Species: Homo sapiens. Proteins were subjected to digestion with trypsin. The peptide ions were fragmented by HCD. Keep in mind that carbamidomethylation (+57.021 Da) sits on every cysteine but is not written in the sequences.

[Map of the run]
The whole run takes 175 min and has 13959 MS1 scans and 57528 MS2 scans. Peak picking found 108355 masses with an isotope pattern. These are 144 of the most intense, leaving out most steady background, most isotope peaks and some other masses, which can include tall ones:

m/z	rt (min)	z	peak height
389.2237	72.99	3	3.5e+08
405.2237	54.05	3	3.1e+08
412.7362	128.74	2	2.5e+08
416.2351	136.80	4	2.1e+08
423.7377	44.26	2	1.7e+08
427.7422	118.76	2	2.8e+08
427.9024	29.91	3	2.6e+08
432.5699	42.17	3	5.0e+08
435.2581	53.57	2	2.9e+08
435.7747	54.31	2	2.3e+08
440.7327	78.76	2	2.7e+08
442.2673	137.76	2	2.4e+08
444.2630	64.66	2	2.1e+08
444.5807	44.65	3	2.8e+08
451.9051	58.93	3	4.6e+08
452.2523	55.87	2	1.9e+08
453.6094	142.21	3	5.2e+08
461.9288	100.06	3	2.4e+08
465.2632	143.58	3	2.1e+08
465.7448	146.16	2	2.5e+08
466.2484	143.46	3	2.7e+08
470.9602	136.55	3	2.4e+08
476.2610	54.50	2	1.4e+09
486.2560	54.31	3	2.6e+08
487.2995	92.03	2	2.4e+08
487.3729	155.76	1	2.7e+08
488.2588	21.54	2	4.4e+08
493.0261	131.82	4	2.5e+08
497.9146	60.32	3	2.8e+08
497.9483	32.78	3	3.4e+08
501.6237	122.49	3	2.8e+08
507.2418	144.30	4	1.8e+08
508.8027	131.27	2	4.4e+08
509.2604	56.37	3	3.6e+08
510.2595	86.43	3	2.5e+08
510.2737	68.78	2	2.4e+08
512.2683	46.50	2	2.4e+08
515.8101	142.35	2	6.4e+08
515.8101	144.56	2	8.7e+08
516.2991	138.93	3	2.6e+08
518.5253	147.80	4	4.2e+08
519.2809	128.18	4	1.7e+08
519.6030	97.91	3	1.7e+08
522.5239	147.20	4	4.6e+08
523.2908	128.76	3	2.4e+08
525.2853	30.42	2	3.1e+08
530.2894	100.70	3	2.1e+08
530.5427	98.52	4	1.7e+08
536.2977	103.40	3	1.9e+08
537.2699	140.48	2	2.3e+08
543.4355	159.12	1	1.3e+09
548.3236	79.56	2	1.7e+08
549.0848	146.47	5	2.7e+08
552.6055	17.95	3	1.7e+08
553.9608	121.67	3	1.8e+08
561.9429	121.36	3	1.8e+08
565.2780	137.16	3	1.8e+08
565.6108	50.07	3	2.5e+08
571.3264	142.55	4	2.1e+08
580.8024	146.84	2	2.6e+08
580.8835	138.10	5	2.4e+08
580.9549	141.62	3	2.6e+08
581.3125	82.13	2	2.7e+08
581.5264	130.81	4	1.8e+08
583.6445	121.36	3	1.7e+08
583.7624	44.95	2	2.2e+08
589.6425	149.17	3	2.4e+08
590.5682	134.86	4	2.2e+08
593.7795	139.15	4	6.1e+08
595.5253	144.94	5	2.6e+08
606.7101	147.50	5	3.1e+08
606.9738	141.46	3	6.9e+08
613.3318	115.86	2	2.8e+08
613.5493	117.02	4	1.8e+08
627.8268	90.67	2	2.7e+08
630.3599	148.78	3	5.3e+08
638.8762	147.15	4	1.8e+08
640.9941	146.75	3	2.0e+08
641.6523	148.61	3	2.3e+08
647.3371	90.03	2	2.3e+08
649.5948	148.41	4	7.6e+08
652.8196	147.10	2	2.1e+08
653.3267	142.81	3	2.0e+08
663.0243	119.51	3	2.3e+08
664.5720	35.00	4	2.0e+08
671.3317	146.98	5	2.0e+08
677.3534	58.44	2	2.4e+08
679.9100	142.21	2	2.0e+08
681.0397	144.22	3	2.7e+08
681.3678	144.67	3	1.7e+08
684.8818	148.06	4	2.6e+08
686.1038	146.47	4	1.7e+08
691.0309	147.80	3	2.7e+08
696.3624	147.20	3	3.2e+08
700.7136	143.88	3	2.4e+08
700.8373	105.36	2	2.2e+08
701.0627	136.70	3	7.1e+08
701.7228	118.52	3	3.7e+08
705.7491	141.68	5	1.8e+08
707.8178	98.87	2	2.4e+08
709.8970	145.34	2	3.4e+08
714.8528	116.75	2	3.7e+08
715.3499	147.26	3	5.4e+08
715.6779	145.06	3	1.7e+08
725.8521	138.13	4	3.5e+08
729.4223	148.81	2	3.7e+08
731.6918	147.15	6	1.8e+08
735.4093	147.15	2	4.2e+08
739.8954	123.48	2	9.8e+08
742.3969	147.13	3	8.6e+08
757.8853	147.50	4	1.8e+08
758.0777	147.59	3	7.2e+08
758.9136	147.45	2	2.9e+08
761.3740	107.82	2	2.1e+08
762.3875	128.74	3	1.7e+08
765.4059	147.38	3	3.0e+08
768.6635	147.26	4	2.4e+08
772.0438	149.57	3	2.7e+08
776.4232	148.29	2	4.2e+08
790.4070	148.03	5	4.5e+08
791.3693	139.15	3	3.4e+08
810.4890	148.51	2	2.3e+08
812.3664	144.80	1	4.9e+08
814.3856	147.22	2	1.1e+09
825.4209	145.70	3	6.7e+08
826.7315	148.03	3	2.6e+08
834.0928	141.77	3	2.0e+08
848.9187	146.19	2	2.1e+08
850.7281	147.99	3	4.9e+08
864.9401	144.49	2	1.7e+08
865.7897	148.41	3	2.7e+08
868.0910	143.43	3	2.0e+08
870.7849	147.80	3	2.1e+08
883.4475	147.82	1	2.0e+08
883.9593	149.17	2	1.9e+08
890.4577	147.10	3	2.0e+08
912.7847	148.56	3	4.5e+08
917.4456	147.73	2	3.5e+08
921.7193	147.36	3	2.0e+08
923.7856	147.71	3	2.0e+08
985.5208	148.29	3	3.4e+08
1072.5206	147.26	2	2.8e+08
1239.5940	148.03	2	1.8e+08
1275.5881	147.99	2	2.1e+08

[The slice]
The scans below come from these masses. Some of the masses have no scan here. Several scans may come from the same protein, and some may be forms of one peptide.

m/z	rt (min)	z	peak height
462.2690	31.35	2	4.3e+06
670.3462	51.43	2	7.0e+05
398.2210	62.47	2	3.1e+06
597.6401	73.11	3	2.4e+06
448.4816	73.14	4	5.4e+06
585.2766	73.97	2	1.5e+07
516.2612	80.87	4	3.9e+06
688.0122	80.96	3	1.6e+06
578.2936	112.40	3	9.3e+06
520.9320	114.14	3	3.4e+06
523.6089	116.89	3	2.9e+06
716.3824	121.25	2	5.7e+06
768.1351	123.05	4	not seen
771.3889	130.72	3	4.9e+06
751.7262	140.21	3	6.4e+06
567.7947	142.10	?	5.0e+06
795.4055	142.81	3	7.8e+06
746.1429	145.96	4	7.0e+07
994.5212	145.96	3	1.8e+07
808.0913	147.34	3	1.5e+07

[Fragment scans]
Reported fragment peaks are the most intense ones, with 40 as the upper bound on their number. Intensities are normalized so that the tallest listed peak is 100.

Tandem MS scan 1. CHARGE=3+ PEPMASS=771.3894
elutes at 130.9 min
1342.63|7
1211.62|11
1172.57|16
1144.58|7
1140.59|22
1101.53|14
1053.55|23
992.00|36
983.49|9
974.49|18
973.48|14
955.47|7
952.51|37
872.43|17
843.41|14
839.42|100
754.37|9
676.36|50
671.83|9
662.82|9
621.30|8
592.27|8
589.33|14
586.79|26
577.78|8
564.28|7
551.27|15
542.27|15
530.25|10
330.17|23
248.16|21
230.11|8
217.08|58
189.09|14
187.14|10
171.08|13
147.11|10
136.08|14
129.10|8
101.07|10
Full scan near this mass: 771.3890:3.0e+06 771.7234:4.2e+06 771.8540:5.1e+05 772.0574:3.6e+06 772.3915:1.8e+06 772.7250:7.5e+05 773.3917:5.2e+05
Rank 1: TDLPSRMATQASTLYSNNITK [0.99]
Source protein: NAD(P) transhydrogenase, mitochondrial (NNT, Q13423)
Peak labels: imm(Q) at 101.07 | y1-H2O at 129.10 | imm(Y) at 136.08 | y1 at 147.11 | a2 at 189.09 | b2 at 217.08 | internal TQ at 230.11 | y2 at 248.16 | b3 at 330.17 | b10-H2O^2 at 542.27 | b10^2 at 551.27 | b11-H2O^2 at 577.78 | b11^2 at 586.79 | y5 at 589.33 | b12-H2O^2 at 621.30 | b13-H2O^2 at 671.83 | y6 at 676.36 | y7 at 839.42 | b8 at 872.43 | y8 at 952.51 | b9-H2O at 955.47 | b9 at 973.48 | y18-NH3^2 at 983.49 | y18^2 at 992.00 | y9 at 1053.55 | b10 at 1101.53 | y10 at 1140.59 | a11 at 1144.58 | b11 at 1172.57 | y11 at 1211.62 | b13-H2O at 1342.63

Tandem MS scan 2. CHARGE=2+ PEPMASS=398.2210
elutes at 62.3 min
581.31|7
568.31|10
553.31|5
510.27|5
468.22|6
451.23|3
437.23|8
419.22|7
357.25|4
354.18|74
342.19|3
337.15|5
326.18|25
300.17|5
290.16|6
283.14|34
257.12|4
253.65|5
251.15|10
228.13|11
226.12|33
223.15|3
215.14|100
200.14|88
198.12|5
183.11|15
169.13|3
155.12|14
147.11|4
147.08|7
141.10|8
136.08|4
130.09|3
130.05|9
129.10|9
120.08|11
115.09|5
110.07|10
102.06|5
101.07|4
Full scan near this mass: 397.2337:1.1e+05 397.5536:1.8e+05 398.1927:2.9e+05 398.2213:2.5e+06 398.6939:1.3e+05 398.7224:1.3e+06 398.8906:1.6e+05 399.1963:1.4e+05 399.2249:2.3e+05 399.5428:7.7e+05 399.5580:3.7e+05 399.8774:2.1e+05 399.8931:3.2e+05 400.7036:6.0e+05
Rank 1: not identified

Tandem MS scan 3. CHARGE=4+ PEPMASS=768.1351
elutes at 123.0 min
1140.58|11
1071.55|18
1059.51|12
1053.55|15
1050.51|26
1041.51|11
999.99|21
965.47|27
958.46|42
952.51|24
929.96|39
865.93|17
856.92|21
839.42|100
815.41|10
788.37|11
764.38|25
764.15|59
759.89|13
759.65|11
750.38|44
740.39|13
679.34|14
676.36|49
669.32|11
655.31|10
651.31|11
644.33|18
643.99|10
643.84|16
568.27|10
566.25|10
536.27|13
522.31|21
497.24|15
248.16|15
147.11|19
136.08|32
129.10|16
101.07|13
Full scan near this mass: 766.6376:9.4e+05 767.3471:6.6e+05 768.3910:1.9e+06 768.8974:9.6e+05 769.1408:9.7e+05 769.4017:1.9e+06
Against scan 1, this peptide measures about 757.36 Da heavier. The peaks in common include that scan's y1, y2, y6, y7, y8, y9 and y10. Moved by the same mass, divided by the ion's charge: that scan's b10^2 to 929.96 (b17^2 here), b11^2 to 965.47 (b18^2 here).
Rank 1: GITHIGYTDLPSRM[+15.9949]ATQASTLYSNNITK [0.90]
Source protein: NAD(P) transhydrogenase, mitochondrial (NNT, Q13423)
Peak labels: imm(Q) at 101.07 | y1-H2O at 129.10 | imm(Y) at 136.08 | y1 at 147.11 | y2 at 248.16 | b5 at 522.31 | b10^2 at 536.27 | b18^3 at 643.99 | y6 at 676.36 | b15^2 at 815.41 | y7 at 839.42 | b16-H2O^2 at 856.92 | b16^2 at 865.93 | b17^2 at 929.96 | y8 at 952.51 | b9 at 958.46 | b18^2 at 965.47 | y18^2 at 999.99 | b20-H2O^2 at 1050.51 | y9 at 1053.55 | b20^2 at 1059.51 | b10 at 1071.55 | y10 at 1140.58

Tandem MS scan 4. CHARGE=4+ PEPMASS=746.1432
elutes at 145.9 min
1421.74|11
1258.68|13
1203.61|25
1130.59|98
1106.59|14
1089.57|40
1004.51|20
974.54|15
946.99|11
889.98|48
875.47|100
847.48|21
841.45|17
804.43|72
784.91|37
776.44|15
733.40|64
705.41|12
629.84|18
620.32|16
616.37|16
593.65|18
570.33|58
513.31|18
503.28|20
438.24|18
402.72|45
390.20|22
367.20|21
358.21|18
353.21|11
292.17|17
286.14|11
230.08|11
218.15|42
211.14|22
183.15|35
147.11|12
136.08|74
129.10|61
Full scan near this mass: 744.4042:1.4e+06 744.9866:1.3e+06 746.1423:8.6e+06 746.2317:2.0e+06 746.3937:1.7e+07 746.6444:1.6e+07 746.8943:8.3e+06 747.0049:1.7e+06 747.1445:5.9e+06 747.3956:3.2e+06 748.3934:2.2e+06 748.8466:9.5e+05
Rank 1: RSLGVGYAAVDNPIFYKPNTAMLLGDAK [0.99]
Source protein: NAD(P) transhydrogenase, mitochondrial (NNT, Q13423)
Peak labels: y1-H2O at 129.10 | imm(Y) at 136.08 | y1 at 147.11 | internal PI-CO at 183.15 | internal PI at 211.14 | y2 at 218.15 | internal DN at 230.08 | internal AVD at 286.14 | internal YK at 292.17 | internal PIF at 358.21 | b7^2 at 367.20 | y4 at 390.20 | b8^2 at 402.72 | b9^2 at 438.24 | y5 at 503.28 | b5 at 513.31 | b6 at 570.33 | y16^3 at 593.65 | y6 at 616.37 | y12^2 at 629.84 | a7 at 705.41 | b7 at 733.40 | a8 at 776.44 | y14^2 at 784.91 | b8 at 804.43 | y15^2 at 841.45 | a9 at 847.48 | b9 at 875.47 | y16^2 at 889.98 | y17^2 at 946.99 | b10 at 974.54 | y18^2 at 1004.51 | b11 at 1089.57 | y11 at 1130.59 | b12 at 1203.61 | y12 at 1258.68 | y13 at 1421.74

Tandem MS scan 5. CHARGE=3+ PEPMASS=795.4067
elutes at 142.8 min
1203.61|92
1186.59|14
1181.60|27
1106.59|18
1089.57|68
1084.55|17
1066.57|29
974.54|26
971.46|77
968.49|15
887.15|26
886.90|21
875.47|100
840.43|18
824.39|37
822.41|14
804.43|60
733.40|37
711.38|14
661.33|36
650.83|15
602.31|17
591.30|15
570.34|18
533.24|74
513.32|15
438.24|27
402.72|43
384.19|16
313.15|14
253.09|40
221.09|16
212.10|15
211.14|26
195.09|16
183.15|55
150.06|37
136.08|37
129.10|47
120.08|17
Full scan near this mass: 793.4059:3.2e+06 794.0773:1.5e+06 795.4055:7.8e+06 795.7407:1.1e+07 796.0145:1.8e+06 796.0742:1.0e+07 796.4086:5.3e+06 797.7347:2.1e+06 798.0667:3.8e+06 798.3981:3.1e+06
Against scan 4, this peptide measures about 597.35 Da lighter. Recurring here: that scan's b7, b8, b8^2, b9, b9^2, b10, b11 and b12. Moved by the same mass, divided by the ion's charge: that scan's y11 to 533.24 (y5 here), y12 to 661.33 (y6 here), y13 to 824.39 (y7 here), y16^2 to 591.30 (y10^2 here).
Rank 1: RSLGVGYAAVDNPIFYKPNTAM [0.99]
Source protein: NAD(P) transhydrogenase, mitochondrial (NNT, Q13423)
Peak labels: imm(F) at 120.08 | imm(Y) at 136.08 | y1 at 150.06 | internal PI-CO at 183.15 | internal PI at 211.14 | internal NP at 212.10 | y2 at 221.09 | internal PNT at 313.15 | internal PNTA at 384.19 | b8^2 at 402.72 | b9^2 at 438.24 | b5 at 513.32 | y5 at 533.24 | b6 at 570.34 | y10^2 at 591.30 | b12^2 at 602.31 | b13^2 at 650.83 | y6 at 661.33 | b7 at 733.40 | b8 at 804.43 | y7 at 824.39 | b9 at 875.47 | y8 at 971.46 | b10 at 974.54 | y9 at 1084.55 | b11 at 1089.57 | y10 at 1181.60 | b12-NH3 at 1186.59 | b12 at 1203.61

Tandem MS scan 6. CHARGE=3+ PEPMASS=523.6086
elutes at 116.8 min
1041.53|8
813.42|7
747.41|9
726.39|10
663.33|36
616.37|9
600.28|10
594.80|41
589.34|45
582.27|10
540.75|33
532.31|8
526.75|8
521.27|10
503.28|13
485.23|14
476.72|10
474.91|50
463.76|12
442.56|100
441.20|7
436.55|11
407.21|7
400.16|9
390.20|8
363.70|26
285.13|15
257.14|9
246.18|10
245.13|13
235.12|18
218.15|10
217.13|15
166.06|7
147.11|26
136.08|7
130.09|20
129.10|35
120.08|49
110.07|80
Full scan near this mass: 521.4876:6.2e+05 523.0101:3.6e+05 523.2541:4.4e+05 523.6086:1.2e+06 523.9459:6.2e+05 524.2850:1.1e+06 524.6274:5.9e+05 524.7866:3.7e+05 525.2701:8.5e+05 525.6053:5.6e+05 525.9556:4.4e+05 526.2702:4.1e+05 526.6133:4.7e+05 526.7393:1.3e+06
Relative to scan 4, the neutral mass is about 1412.74 Da lighter. Recurring here: scan 4's y1, y2, y4, y5 and y6.
Rank 1: FYKPNTAMLLGDAK [0.90]
Source protein: NAD(P) transhydrogenase, mitochondrial (NNT, Q13423)
Peak labels: imm(F) at 120.08 | y1-H2O at 129.10 | y1-NH3 at 130.09 | imm(Y) at 136.08 | y1 at 147.11 | y2 at 218.15 | y4 at 390.20 | y5 at 503.28 | y6 at 616.37 | y7 at 747.41

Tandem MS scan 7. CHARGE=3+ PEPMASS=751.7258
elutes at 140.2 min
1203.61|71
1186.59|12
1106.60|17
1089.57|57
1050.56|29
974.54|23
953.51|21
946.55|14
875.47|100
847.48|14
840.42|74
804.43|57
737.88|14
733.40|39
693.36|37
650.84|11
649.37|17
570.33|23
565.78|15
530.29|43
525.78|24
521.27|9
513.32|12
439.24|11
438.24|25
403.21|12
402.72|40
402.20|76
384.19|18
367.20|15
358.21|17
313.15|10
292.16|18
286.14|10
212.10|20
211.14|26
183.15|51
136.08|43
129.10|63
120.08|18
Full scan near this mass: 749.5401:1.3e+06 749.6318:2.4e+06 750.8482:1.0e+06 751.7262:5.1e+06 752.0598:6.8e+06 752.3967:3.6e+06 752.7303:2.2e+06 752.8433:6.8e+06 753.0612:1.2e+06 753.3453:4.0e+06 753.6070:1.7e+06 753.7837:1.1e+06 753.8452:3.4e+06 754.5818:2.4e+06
Against scan 5, this peptide measures about 131.04 Da lighter. Shared peaks include that scan's b8, b8^2, b9, b9^2, b10, b11, b12 and b13^2. Shifted by that mass: scan 5's y5 to 402.20 (y4 here), y6 to 530.29 (y5 here), y7 to 693.36 (y6 here), y8 to 840.42 (y7 here), y9 to 953.51 (y8 here).
Rank 1: RSLGVGYAAVDNPIFYKPNTA [0.99]
Source protein: NAD(P) transhydrogenase, mitochondrial (NNT, Q13423)
Peak labels: imm(F) at 120.08 | imm(Y) at 136.08 | internal PI-CO at 183.15 | internal PI at 211.14 | internal NP at 212.10 | internal AVD at 286.14 | internal YK at 292.16 | internal PNT at 313.15 | internal PIF at 358.21 | b7^2 at 367.20 | y4-H2O at 384.19 | y4 at 402.20 | b8^2 at 402.72 | b9^2 at 438.24 | internal FYK at 439.24 | b5 at 513.32 | internal PIFY at 521.27 | y9^2 at 525.78 | y5 at 530.29 | b6 at 570.33 | internal PIFYK at 649.37 | b13^2 at 650.84 | y6 at 693.36 | b7 at 733.40 | b8 at 804.43 | y7 at 840.42 | a9 at 847.48 | b9 at 875.47 | y8 at 953.51 | b10 at 974.54 | y9 at 1050.56 | b11 at 1089.57 | b12-NH3 at 1186.59 | b12 at 1203.61

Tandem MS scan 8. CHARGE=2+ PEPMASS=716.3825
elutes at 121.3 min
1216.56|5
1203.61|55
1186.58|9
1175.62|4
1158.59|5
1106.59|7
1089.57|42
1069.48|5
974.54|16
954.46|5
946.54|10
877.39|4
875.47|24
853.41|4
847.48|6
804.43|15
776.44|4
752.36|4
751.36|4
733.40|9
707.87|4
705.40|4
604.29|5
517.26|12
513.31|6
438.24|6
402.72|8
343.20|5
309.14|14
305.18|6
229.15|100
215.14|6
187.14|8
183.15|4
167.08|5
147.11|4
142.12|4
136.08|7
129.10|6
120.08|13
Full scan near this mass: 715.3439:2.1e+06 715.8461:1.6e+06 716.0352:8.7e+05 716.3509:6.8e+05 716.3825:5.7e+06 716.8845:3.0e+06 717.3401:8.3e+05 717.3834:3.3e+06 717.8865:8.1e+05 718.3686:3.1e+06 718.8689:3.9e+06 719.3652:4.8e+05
Compared with scan 7, the neutral mass is about 821.41 Da lighter. Shared peaks include scan 7's b7, b8, b8^2, b9, b9^2, b10, b11 and b12. Shifted by that mass: that scan's y9 to 229.15 (y2 here).
Rank 1: RSLGVGYAAVDNPI [0.99]
Source protein: NAD(P) transhydrogenase, mitochondrial (NNT, Q13423)
Peak labels: imm(Y) at 136.08 | y2 at 229.15 | y3 at 343.20 | b8^2 at 402.72 | b9^2 at 438.24 | b5 at 513.31 | a7 at 705.40 | precursor-NH3^2 at 707.87 | b7 at 733.40 | a8 at 776.44 | b8 at 804.43 | a9 at 847.48 | b9 at 875.47 | a10 at 946.54 | b10 at 974.54 | b11 at 1089.57 | a12 at 1175.62 | b12-NH3 at 1186.58 | b12 at 1203.61

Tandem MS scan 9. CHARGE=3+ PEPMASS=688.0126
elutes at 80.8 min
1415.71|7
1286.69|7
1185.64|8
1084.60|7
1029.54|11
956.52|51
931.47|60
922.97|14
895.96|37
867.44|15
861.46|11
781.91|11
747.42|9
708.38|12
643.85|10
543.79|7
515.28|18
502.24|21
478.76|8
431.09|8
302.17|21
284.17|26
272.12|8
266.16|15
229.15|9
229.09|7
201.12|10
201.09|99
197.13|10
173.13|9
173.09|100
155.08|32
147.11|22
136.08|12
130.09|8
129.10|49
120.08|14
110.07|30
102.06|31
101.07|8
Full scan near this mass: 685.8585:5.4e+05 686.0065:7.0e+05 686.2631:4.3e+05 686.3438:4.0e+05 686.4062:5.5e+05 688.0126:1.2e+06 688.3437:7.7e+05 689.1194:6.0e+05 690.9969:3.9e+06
Rank 1: AEAGGNFETTKPGELYIHK [0.99]
Source protein: NAD(P) transhydrogenase, mitochondrial (NNT, Q13423)
Peak labels: imm(E) at 102.06 | imm(H) at 110.07 | imm(F) at 120.08 | y1-H2O at 129.10 | y1-NH3 at 130.09 | imm(Y) at 136.08 | y1 at 147.11 | internal PG at 155.08 | a2 at 173.09 | b2 at 201.09 | internal GGN at 229.09 | y2-H2O at 266.16 | b3 at 272.12 | y2 at 284.17 | y8^2 at 478.76 | y11^2 at 643.85 | y12^2 at 708.38 | y13^2 at 781.91 | y15^2 at 867.44 | y16^2 at 895.96 | y17-NH3^2 at 922.97 | y17^2 at 931.47 | y8 at 956.52 | y9 at 1084.60

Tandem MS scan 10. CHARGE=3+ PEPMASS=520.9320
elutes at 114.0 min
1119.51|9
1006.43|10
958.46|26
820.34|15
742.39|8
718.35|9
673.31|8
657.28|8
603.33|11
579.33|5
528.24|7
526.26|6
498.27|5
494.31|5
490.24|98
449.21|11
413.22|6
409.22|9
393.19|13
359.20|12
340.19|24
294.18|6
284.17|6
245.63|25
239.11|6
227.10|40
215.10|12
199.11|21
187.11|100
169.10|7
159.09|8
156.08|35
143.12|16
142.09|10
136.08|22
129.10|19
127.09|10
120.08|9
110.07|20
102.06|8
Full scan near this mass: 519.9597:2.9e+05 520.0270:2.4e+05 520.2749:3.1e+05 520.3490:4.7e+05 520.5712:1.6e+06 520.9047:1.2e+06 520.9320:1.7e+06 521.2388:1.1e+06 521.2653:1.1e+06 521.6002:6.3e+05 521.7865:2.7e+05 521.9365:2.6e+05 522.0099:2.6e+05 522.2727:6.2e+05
Rank 1: GITHIGYTDLPSRM [0.99]
Source protein: NAD(P) transhydrogenase, mitochondrial (NNT, Q13423)
Peak labels: imm(H) at 110.07 | imm(Y) at 136.08 | a2 at 143.12 | y4^2 at 245.63 | y3 at 393.19 | b4 at 409.22 | b8-H2O^2 at 413.22 | y4 at 490.24 | b6 at 579.33 | y5 at 603.33 | y6 at 718.35 | b7 at 742.39 | b9 at 958.46

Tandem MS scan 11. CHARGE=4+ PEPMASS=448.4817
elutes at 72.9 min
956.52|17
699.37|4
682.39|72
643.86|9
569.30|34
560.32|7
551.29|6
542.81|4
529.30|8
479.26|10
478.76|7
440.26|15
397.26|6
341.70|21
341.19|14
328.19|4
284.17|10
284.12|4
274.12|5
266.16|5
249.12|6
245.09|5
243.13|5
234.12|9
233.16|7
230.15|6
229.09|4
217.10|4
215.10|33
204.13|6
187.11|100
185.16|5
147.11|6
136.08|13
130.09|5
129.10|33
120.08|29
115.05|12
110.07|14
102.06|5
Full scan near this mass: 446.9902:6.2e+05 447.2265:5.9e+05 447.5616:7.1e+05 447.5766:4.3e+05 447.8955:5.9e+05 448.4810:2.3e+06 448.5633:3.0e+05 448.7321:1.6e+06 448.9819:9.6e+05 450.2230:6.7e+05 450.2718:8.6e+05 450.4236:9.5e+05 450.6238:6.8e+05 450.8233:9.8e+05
Relative to scan 9, this peptide measures about 271.12 Da lighter. Recurring here: scan 9's y1, y2, y8, y8^2 and y11^2.
Rank 1: GGNFETTKPGELYIHK [0.99]
Source protein: NAD(P) transhydrogenase, mitochondrial (NNT, Q13423)
Peak labels: imm(E) at 102.06 | imm(H) at 110.07 | b2 at 115.05 | imm(F) at 120.08 | y1-H2O at 129.10 | y1-NH3 at 130.09 | imm(Y) at 136.08 | y1 at 147.11 | b3 at 229.09 | y2-H2O at 266.16 | internal PGE at 284.12 | y2 at 284.17 | y3 at 397.26 | y8^2 at 478.76 | y9^2 at 542.81 | y4 at 560.32 | y11^2 at 643.86 | y12-H2O^2 at 699.37 | y8 at 956.52

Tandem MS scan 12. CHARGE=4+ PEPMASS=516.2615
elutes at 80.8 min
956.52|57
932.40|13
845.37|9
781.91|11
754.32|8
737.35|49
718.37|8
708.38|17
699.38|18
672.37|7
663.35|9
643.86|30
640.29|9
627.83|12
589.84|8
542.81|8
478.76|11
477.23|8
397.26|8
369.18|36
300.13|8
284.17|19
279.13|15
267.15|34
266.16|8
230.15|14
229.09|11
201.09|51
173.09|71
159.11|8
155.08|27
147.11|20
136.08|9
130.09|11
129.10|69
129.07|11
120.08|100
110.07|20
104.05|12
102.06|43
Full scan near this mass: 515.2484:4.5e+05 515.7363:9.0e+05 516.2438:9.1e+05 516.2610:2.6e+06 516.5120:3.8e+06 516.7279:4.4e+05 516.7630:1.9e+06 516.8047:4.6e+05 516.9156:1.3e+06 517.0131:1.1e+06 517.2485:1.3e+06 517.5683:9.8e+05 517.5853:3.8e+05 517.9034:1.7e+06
Same neutral mass as scan 9, in a different charge state and at about the same time. Shared peaks include scan 9's b2, y1, y2, y8, y8^2, y11^2, y12^2 and y13^2.
Rank 1: AEAGGNFETTKPGELYIHK [0.99]
Source protein: NAD(P) transhydrogenase, mitochondrial (NNT, Q13423)
Peak labels: imm(E) at 102.06 | imm(H) at 110.07 | imm(F) at 120.08 | internal AG at 129.07 | y1-H2O at 129.10 | y1-NH3 at 130.09 | imm(Y) at 136.08 | y1 at 147.11 | internal PG at 155.08 | a2 at 173.09 | b2 at 201.09 | internal GGN at 229.09 | internal TK at 230.15 | y2-H2O at 266.16 | y2-NH3 at 267.15 | y2 at 284.17 | internal AGGN at 300.13 | y3 at 397.26 | y8^2 at 478.76 | y9^2 at 542.81 | y11^2 at 643.86 | y12-H2O^2 at 699.38 | y12^2 at 708.38 | y13^2 at 781.91 | y8 at 956.52

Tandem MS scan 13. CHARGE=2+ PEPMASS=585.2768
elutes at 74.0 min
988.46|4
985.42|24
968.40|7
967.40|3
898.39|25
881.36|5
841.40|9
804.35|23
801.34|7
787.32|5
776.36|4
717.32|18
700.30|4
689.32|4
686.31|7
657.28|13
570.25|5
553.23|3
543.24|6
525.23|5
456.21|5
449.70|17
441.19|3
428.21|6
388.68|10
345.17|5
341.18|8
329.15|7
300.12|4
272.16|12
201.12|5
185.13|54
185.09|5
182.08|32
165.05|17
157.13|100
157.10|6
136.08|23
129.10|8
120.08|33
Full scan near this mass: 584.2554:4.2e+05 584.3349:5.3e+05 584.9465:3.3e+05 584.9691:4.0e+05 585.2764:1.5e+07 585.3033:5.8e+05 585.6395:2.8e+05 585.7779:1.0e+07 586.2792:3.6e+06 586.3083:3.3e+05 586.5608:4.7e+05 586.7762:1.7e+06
Rank 1: AISPDKDNFY [0.99]
Source protein: NAD(P) transhydrogenase, mitochondrial (NNT, Q13423)
Peak labels: imm(F) at 120.08 | imm(Y) at 136.08 | internal SP-CO at 157.10 | a2 at 157.13 | y1 at 182.08 | internal SP at 185.09 | b2 at 185.13 | internal IS at 201.12 | b3 at 272.16 | internal SPD at 300.12 | y2 at 329.15 | internal PDK at 341.18 | internal SPDK at 428.21 | y7-NH3^2 at 441.19 | y7^2 at 449.70 | internal PDKD at 456.21 | internal PDKDN at 570.25 | y5 at 686.31 | internal PDKDNF at 717.32 | y6 at 801.34 | b8 at 841.40 | y7-NH3 at 881.36 | y7 at 898.39 | y8-NH3 at 968.40 | y8 at 985.42 | b9 at 988.46

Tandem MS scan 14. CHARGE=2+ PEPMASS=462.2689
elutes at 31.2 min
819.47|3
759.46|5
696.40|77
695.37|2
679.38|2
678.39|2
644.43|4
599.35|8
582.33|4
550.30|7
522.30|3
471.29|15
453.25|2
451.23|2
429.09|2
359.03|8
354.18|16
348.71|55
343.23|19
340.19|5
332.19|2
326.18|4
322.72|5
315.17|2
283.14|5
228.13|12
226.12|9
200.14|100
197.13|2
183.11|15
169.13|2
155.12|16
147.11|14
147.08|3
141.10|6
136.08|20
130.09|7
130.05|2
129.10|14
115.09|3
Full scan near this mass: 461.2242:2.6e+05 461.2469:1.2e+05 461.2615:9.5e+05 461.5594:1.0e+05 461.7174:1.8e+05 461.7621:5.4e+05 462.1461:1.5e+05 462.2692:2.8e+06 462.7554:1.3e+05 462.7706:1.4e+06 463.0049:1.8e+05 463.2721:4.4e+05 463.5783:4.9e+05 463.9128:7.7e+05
Rank 1: NIPQGAPVK [0.99]
Source protein: NAD(P) transhydrogenase, mitochondrial (NNT, Q13423)
Peak labels: y1-H2O at 129.10 | y1-NH3 at 130.09 | y1 at 147.11 | internal PV-CO at 169.13 | internal PV at 197.13 | a2 at 200.14 | internal PQ at 226.12 | b2 at 228.13 | internal PQG at 283.14 | y7-NH3^2 at 340.19 | y3 at 343.23 | y7^2 at 348.71 | internal PQGA at 354.18 | internal PQGAP at 451.23 | b4 at 453.25 | y5 at 471.29 | internal PQGAPV at 550.30 | y6-NH3 at 582.33 | y6 at 599.35 | y7 at 696.40

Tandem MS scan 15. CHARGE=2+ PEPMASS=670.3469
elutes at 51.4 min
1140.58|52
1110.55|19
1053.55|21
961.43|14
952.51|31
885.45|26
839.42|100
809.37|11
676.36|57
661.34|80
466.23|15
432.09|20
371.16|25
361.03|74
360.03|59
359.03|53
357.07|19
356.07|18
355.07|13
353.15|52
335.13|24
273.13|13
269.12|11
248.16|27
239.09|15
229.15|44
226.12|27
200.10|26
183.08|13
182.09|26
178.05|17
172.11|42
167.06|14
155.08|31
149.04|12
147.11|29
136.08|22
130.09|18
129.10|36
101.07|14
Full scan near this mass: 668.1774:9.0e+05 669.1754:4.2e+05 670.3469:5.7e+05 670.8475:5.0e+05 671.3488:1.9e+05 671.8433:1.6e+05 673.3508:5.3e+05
Relative to scan 1, this peptide measures about 972.47 Da lighter. The peaks in common include scan 1's y1, y2, y6, y7, y8, y9 and y10. Shifted by that mass: scan 1's b11 to 200.10 (b2 here).
Rank 1: QASTLYSNNITK [0.99]
Source protein: NAD(P) transhydrogenase, mitochondrial (NNT, Q13423)
Peak labels: a1 at 101.07 | y1-H2O at 129.10 | y1-NH3 at 130.09 | imm(Y) at 136.08 | y1 at 147.11 | a2 at 172.11 | b2-H2O at 182.09 | b2-NH3 at 183.08 | b2 at 200.10 | y2 at 248.16 | b3-H2O at 269.12 | b4-NH3 at 371.16 | precursor-H2O^2 at 661.34 | y6 at 676.36 | y7 at 839.42 | y8 at 952.51 | b9-H2O at 961.43 | y9 at 1053.55 | y10 at 1140.58

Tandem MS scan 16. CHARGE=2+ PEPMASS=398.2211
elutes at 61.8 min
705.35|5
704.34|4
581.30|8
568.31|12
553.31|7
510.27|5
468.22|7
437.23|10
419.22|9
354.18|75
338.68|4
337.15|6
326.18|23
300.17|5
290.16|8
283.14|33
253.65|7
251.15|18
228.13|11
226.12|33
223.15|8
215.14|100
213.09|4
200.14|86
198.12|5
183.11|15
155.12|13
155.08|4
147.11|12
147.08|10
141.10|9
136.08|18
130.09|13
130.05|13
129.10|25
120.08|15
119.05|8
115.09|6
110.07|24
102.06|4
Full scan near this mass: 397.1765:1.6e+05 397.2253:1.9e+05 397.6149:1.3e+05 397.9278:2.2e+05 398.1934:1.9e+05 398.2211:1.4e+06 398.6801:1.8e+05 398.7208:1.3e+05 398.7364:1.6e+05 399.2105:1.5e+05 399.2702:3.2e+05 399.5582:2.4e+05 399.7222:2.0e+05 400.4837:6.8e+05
Rank 1: not identified

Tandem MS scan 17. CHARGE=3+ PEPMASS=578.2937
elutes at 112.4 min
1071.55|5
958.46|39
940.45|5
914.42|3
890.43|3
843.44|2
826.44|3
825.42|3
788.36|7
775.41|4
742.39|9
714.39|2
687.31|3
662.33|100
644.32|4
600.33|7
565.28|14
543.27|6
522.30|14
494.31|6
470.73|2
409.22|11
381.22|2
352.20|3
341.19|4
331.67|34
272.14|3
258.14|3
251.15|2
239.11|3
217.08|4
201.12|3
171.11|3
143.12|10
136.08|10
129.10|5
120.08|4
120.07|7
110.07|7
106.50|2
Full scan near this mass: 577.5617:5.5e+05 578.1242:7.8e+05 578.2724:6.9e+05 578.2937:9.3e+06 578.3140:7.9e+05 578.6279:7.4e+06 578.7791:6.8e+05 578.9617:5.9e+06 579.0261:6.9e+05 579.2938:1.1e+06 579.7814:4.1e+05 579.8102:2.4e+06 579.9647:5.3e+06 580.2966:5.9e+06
Compared with scan 10, this peptide measures about 172.09 Da heavier. Recurring here: that scan's b4, b7 and b9. Moved by the same mass, divided by the ion's charge: that scan's y3 to 565.28 (y5 here), y4 to 662.33 (y6 here), y4^2 to 331.67 (y6^2 here), y5 to 775.41 (y7 here), y6 to 890.43 (y8 here).
Rank 1: GITHIGYTDLPSRMAT [0.99]
Source protein: NAD(P) transhydrogenase, mitochondrial (NNT, Q13423)
Peak labels: imm(H) at 110.07 | y1 at 120.07 | imm(Y) at 136.08 | a2 at 143.12 | b2 at 171.11 | internal TD at 217.08 | internal TH at 239.11 | internal HI at 251.15 | y6^2 at 331.67 | internal PSR at 341.19 | internal ITH at 352.20 | a4 at 381.22 | b4 at 409.22 | b9-H2O^2 at 470.73 | a5 at 494.31 | b5 at 522.30 | internal PSRMA at 543.27 | y5 at 565.28 | y6-H2O at 644.32 | y6 at 662.33 | a7 at 714.39 | b7 at 742.39 | y7 at 775.41 | b8-H2O at 825.42 | b8 at 843.44 | y8 at 890.43 | b9-H2O at 940.45 | b9 at 958.46 | b10 at 1071.55

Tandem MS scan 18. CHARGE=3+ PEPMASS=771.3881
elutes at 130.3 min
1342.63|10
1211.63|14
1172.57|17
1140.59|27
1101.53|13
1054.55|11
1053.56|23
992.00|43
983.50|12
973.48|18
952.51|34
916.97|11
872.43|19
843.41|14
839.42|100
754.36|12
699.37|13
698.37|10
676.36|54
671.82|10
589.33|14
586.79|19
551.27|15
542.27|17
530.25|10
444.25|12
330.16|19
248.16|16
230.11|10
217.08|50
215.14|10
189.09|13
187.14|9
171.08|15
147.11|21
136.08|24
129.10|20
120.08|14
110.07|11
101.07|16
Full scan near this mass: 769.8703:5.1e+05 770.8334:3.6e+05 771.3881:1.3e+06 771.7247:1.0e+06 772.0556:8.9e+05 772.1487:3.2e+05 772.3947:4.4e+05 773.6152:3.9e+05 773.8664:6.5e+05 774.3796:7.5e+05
Same precursor as scan 1. The peaks in common include that scan's y5, y6, y7, y8, y9, y10, y11 and y18^2.
Rank 1: TDLPSRMATQASTLYSNNITK [0.99]
Source protein: NAD(P) transhydrogenase, mitochondrial (NNT, Q13423)
Peak labels: imm(Q) at 101.07 | y1-H2O at 129.10 | imm(Y) at 136.08 | y1 at 147.11 | internal TL-CO at 187.14 | a2 at 189.09 | internal TL at 215.14 | b2 at 217.08 | internal TQ at 230.11 | y2 at 248.16 | b3 at 330.16 | b10-H2O^2 at 542.27 | b10^2 at 551.27 | b11^2 at 586.79 | y5 at 589.33 | b13-H2O^2 at 671.82 | y6 at 676.36 | y7 at 839.42 | b8 at 872.43 | y8 at 952.51 | b9 at 973.48 | y18-NH3^2 at 983.50 | y18^2 at 992.00 | y9 at 1053.56 | b10 at 1101.53 | y10 at 1140.59 | b11 at 1172.57 | y11 at 1211.63 | b13-H2O at 1342.63

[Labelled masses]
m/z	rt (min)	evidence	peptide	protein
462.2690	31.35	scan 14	NIPQGAPVK	NNT
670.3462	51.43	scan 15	QASTLYSNNITK	NNT
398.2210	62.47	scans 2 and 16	no label	-
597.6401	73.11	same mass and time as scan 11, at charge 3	GGNFETTKPGELYIHK	NNT
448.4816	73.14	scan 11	GGNFETTKPGELYIHK	NNT
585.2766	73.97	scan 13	AISPDKDNFY	NNT
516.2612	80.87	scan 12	AEAGGNFETTKPGELYIHK	NNT
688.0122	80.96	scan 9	AEAGGNFETTKPGELYIHK	NNT
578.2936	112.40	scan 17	GITHIGYTDLPSRMAT	NNT
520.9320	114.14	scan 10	GITHIGYTDLPSRM	NNT
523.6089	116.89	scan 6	FYKPNTAMLLGDAK	NNT
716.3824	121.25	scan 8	RSLGVGYAAVDNPI	NNT
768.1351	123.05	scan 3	GITHIGYTDLPSRM[+15.9949]ATQASTLYSNNITK	NNT
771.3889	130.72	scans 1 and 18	TDLPSRMATQASTLYSNNITK	NNT
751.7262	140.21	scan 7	RSLGVGYAAVDNPIFYKPNTA	NNT
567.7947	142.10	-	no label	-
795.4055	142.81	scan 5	RSLGVGYAAVDNPIFYKPNTAM	NNT
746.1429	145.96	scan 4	RSLGVGYAAVDNPIFYKPNTAMLLGDAK	NNT
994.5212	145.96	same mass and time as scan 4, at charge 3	RSLGVGYAAVDNPIFYKPNTAMLLGDAK	NNT
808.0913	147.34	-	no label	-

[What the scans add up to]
- Scans 1, 3, 4, 5, 6, 7, 8, 9, 10, 11, 12, 13, 14, 15, 17 and 18: 14 peptides of NAD(P) transhydrogenase, mitochondrial (NNT, Q13423). These scans cover residues 348-394, 398-407, 443-451 and 1043-1070 of its 1086 residues.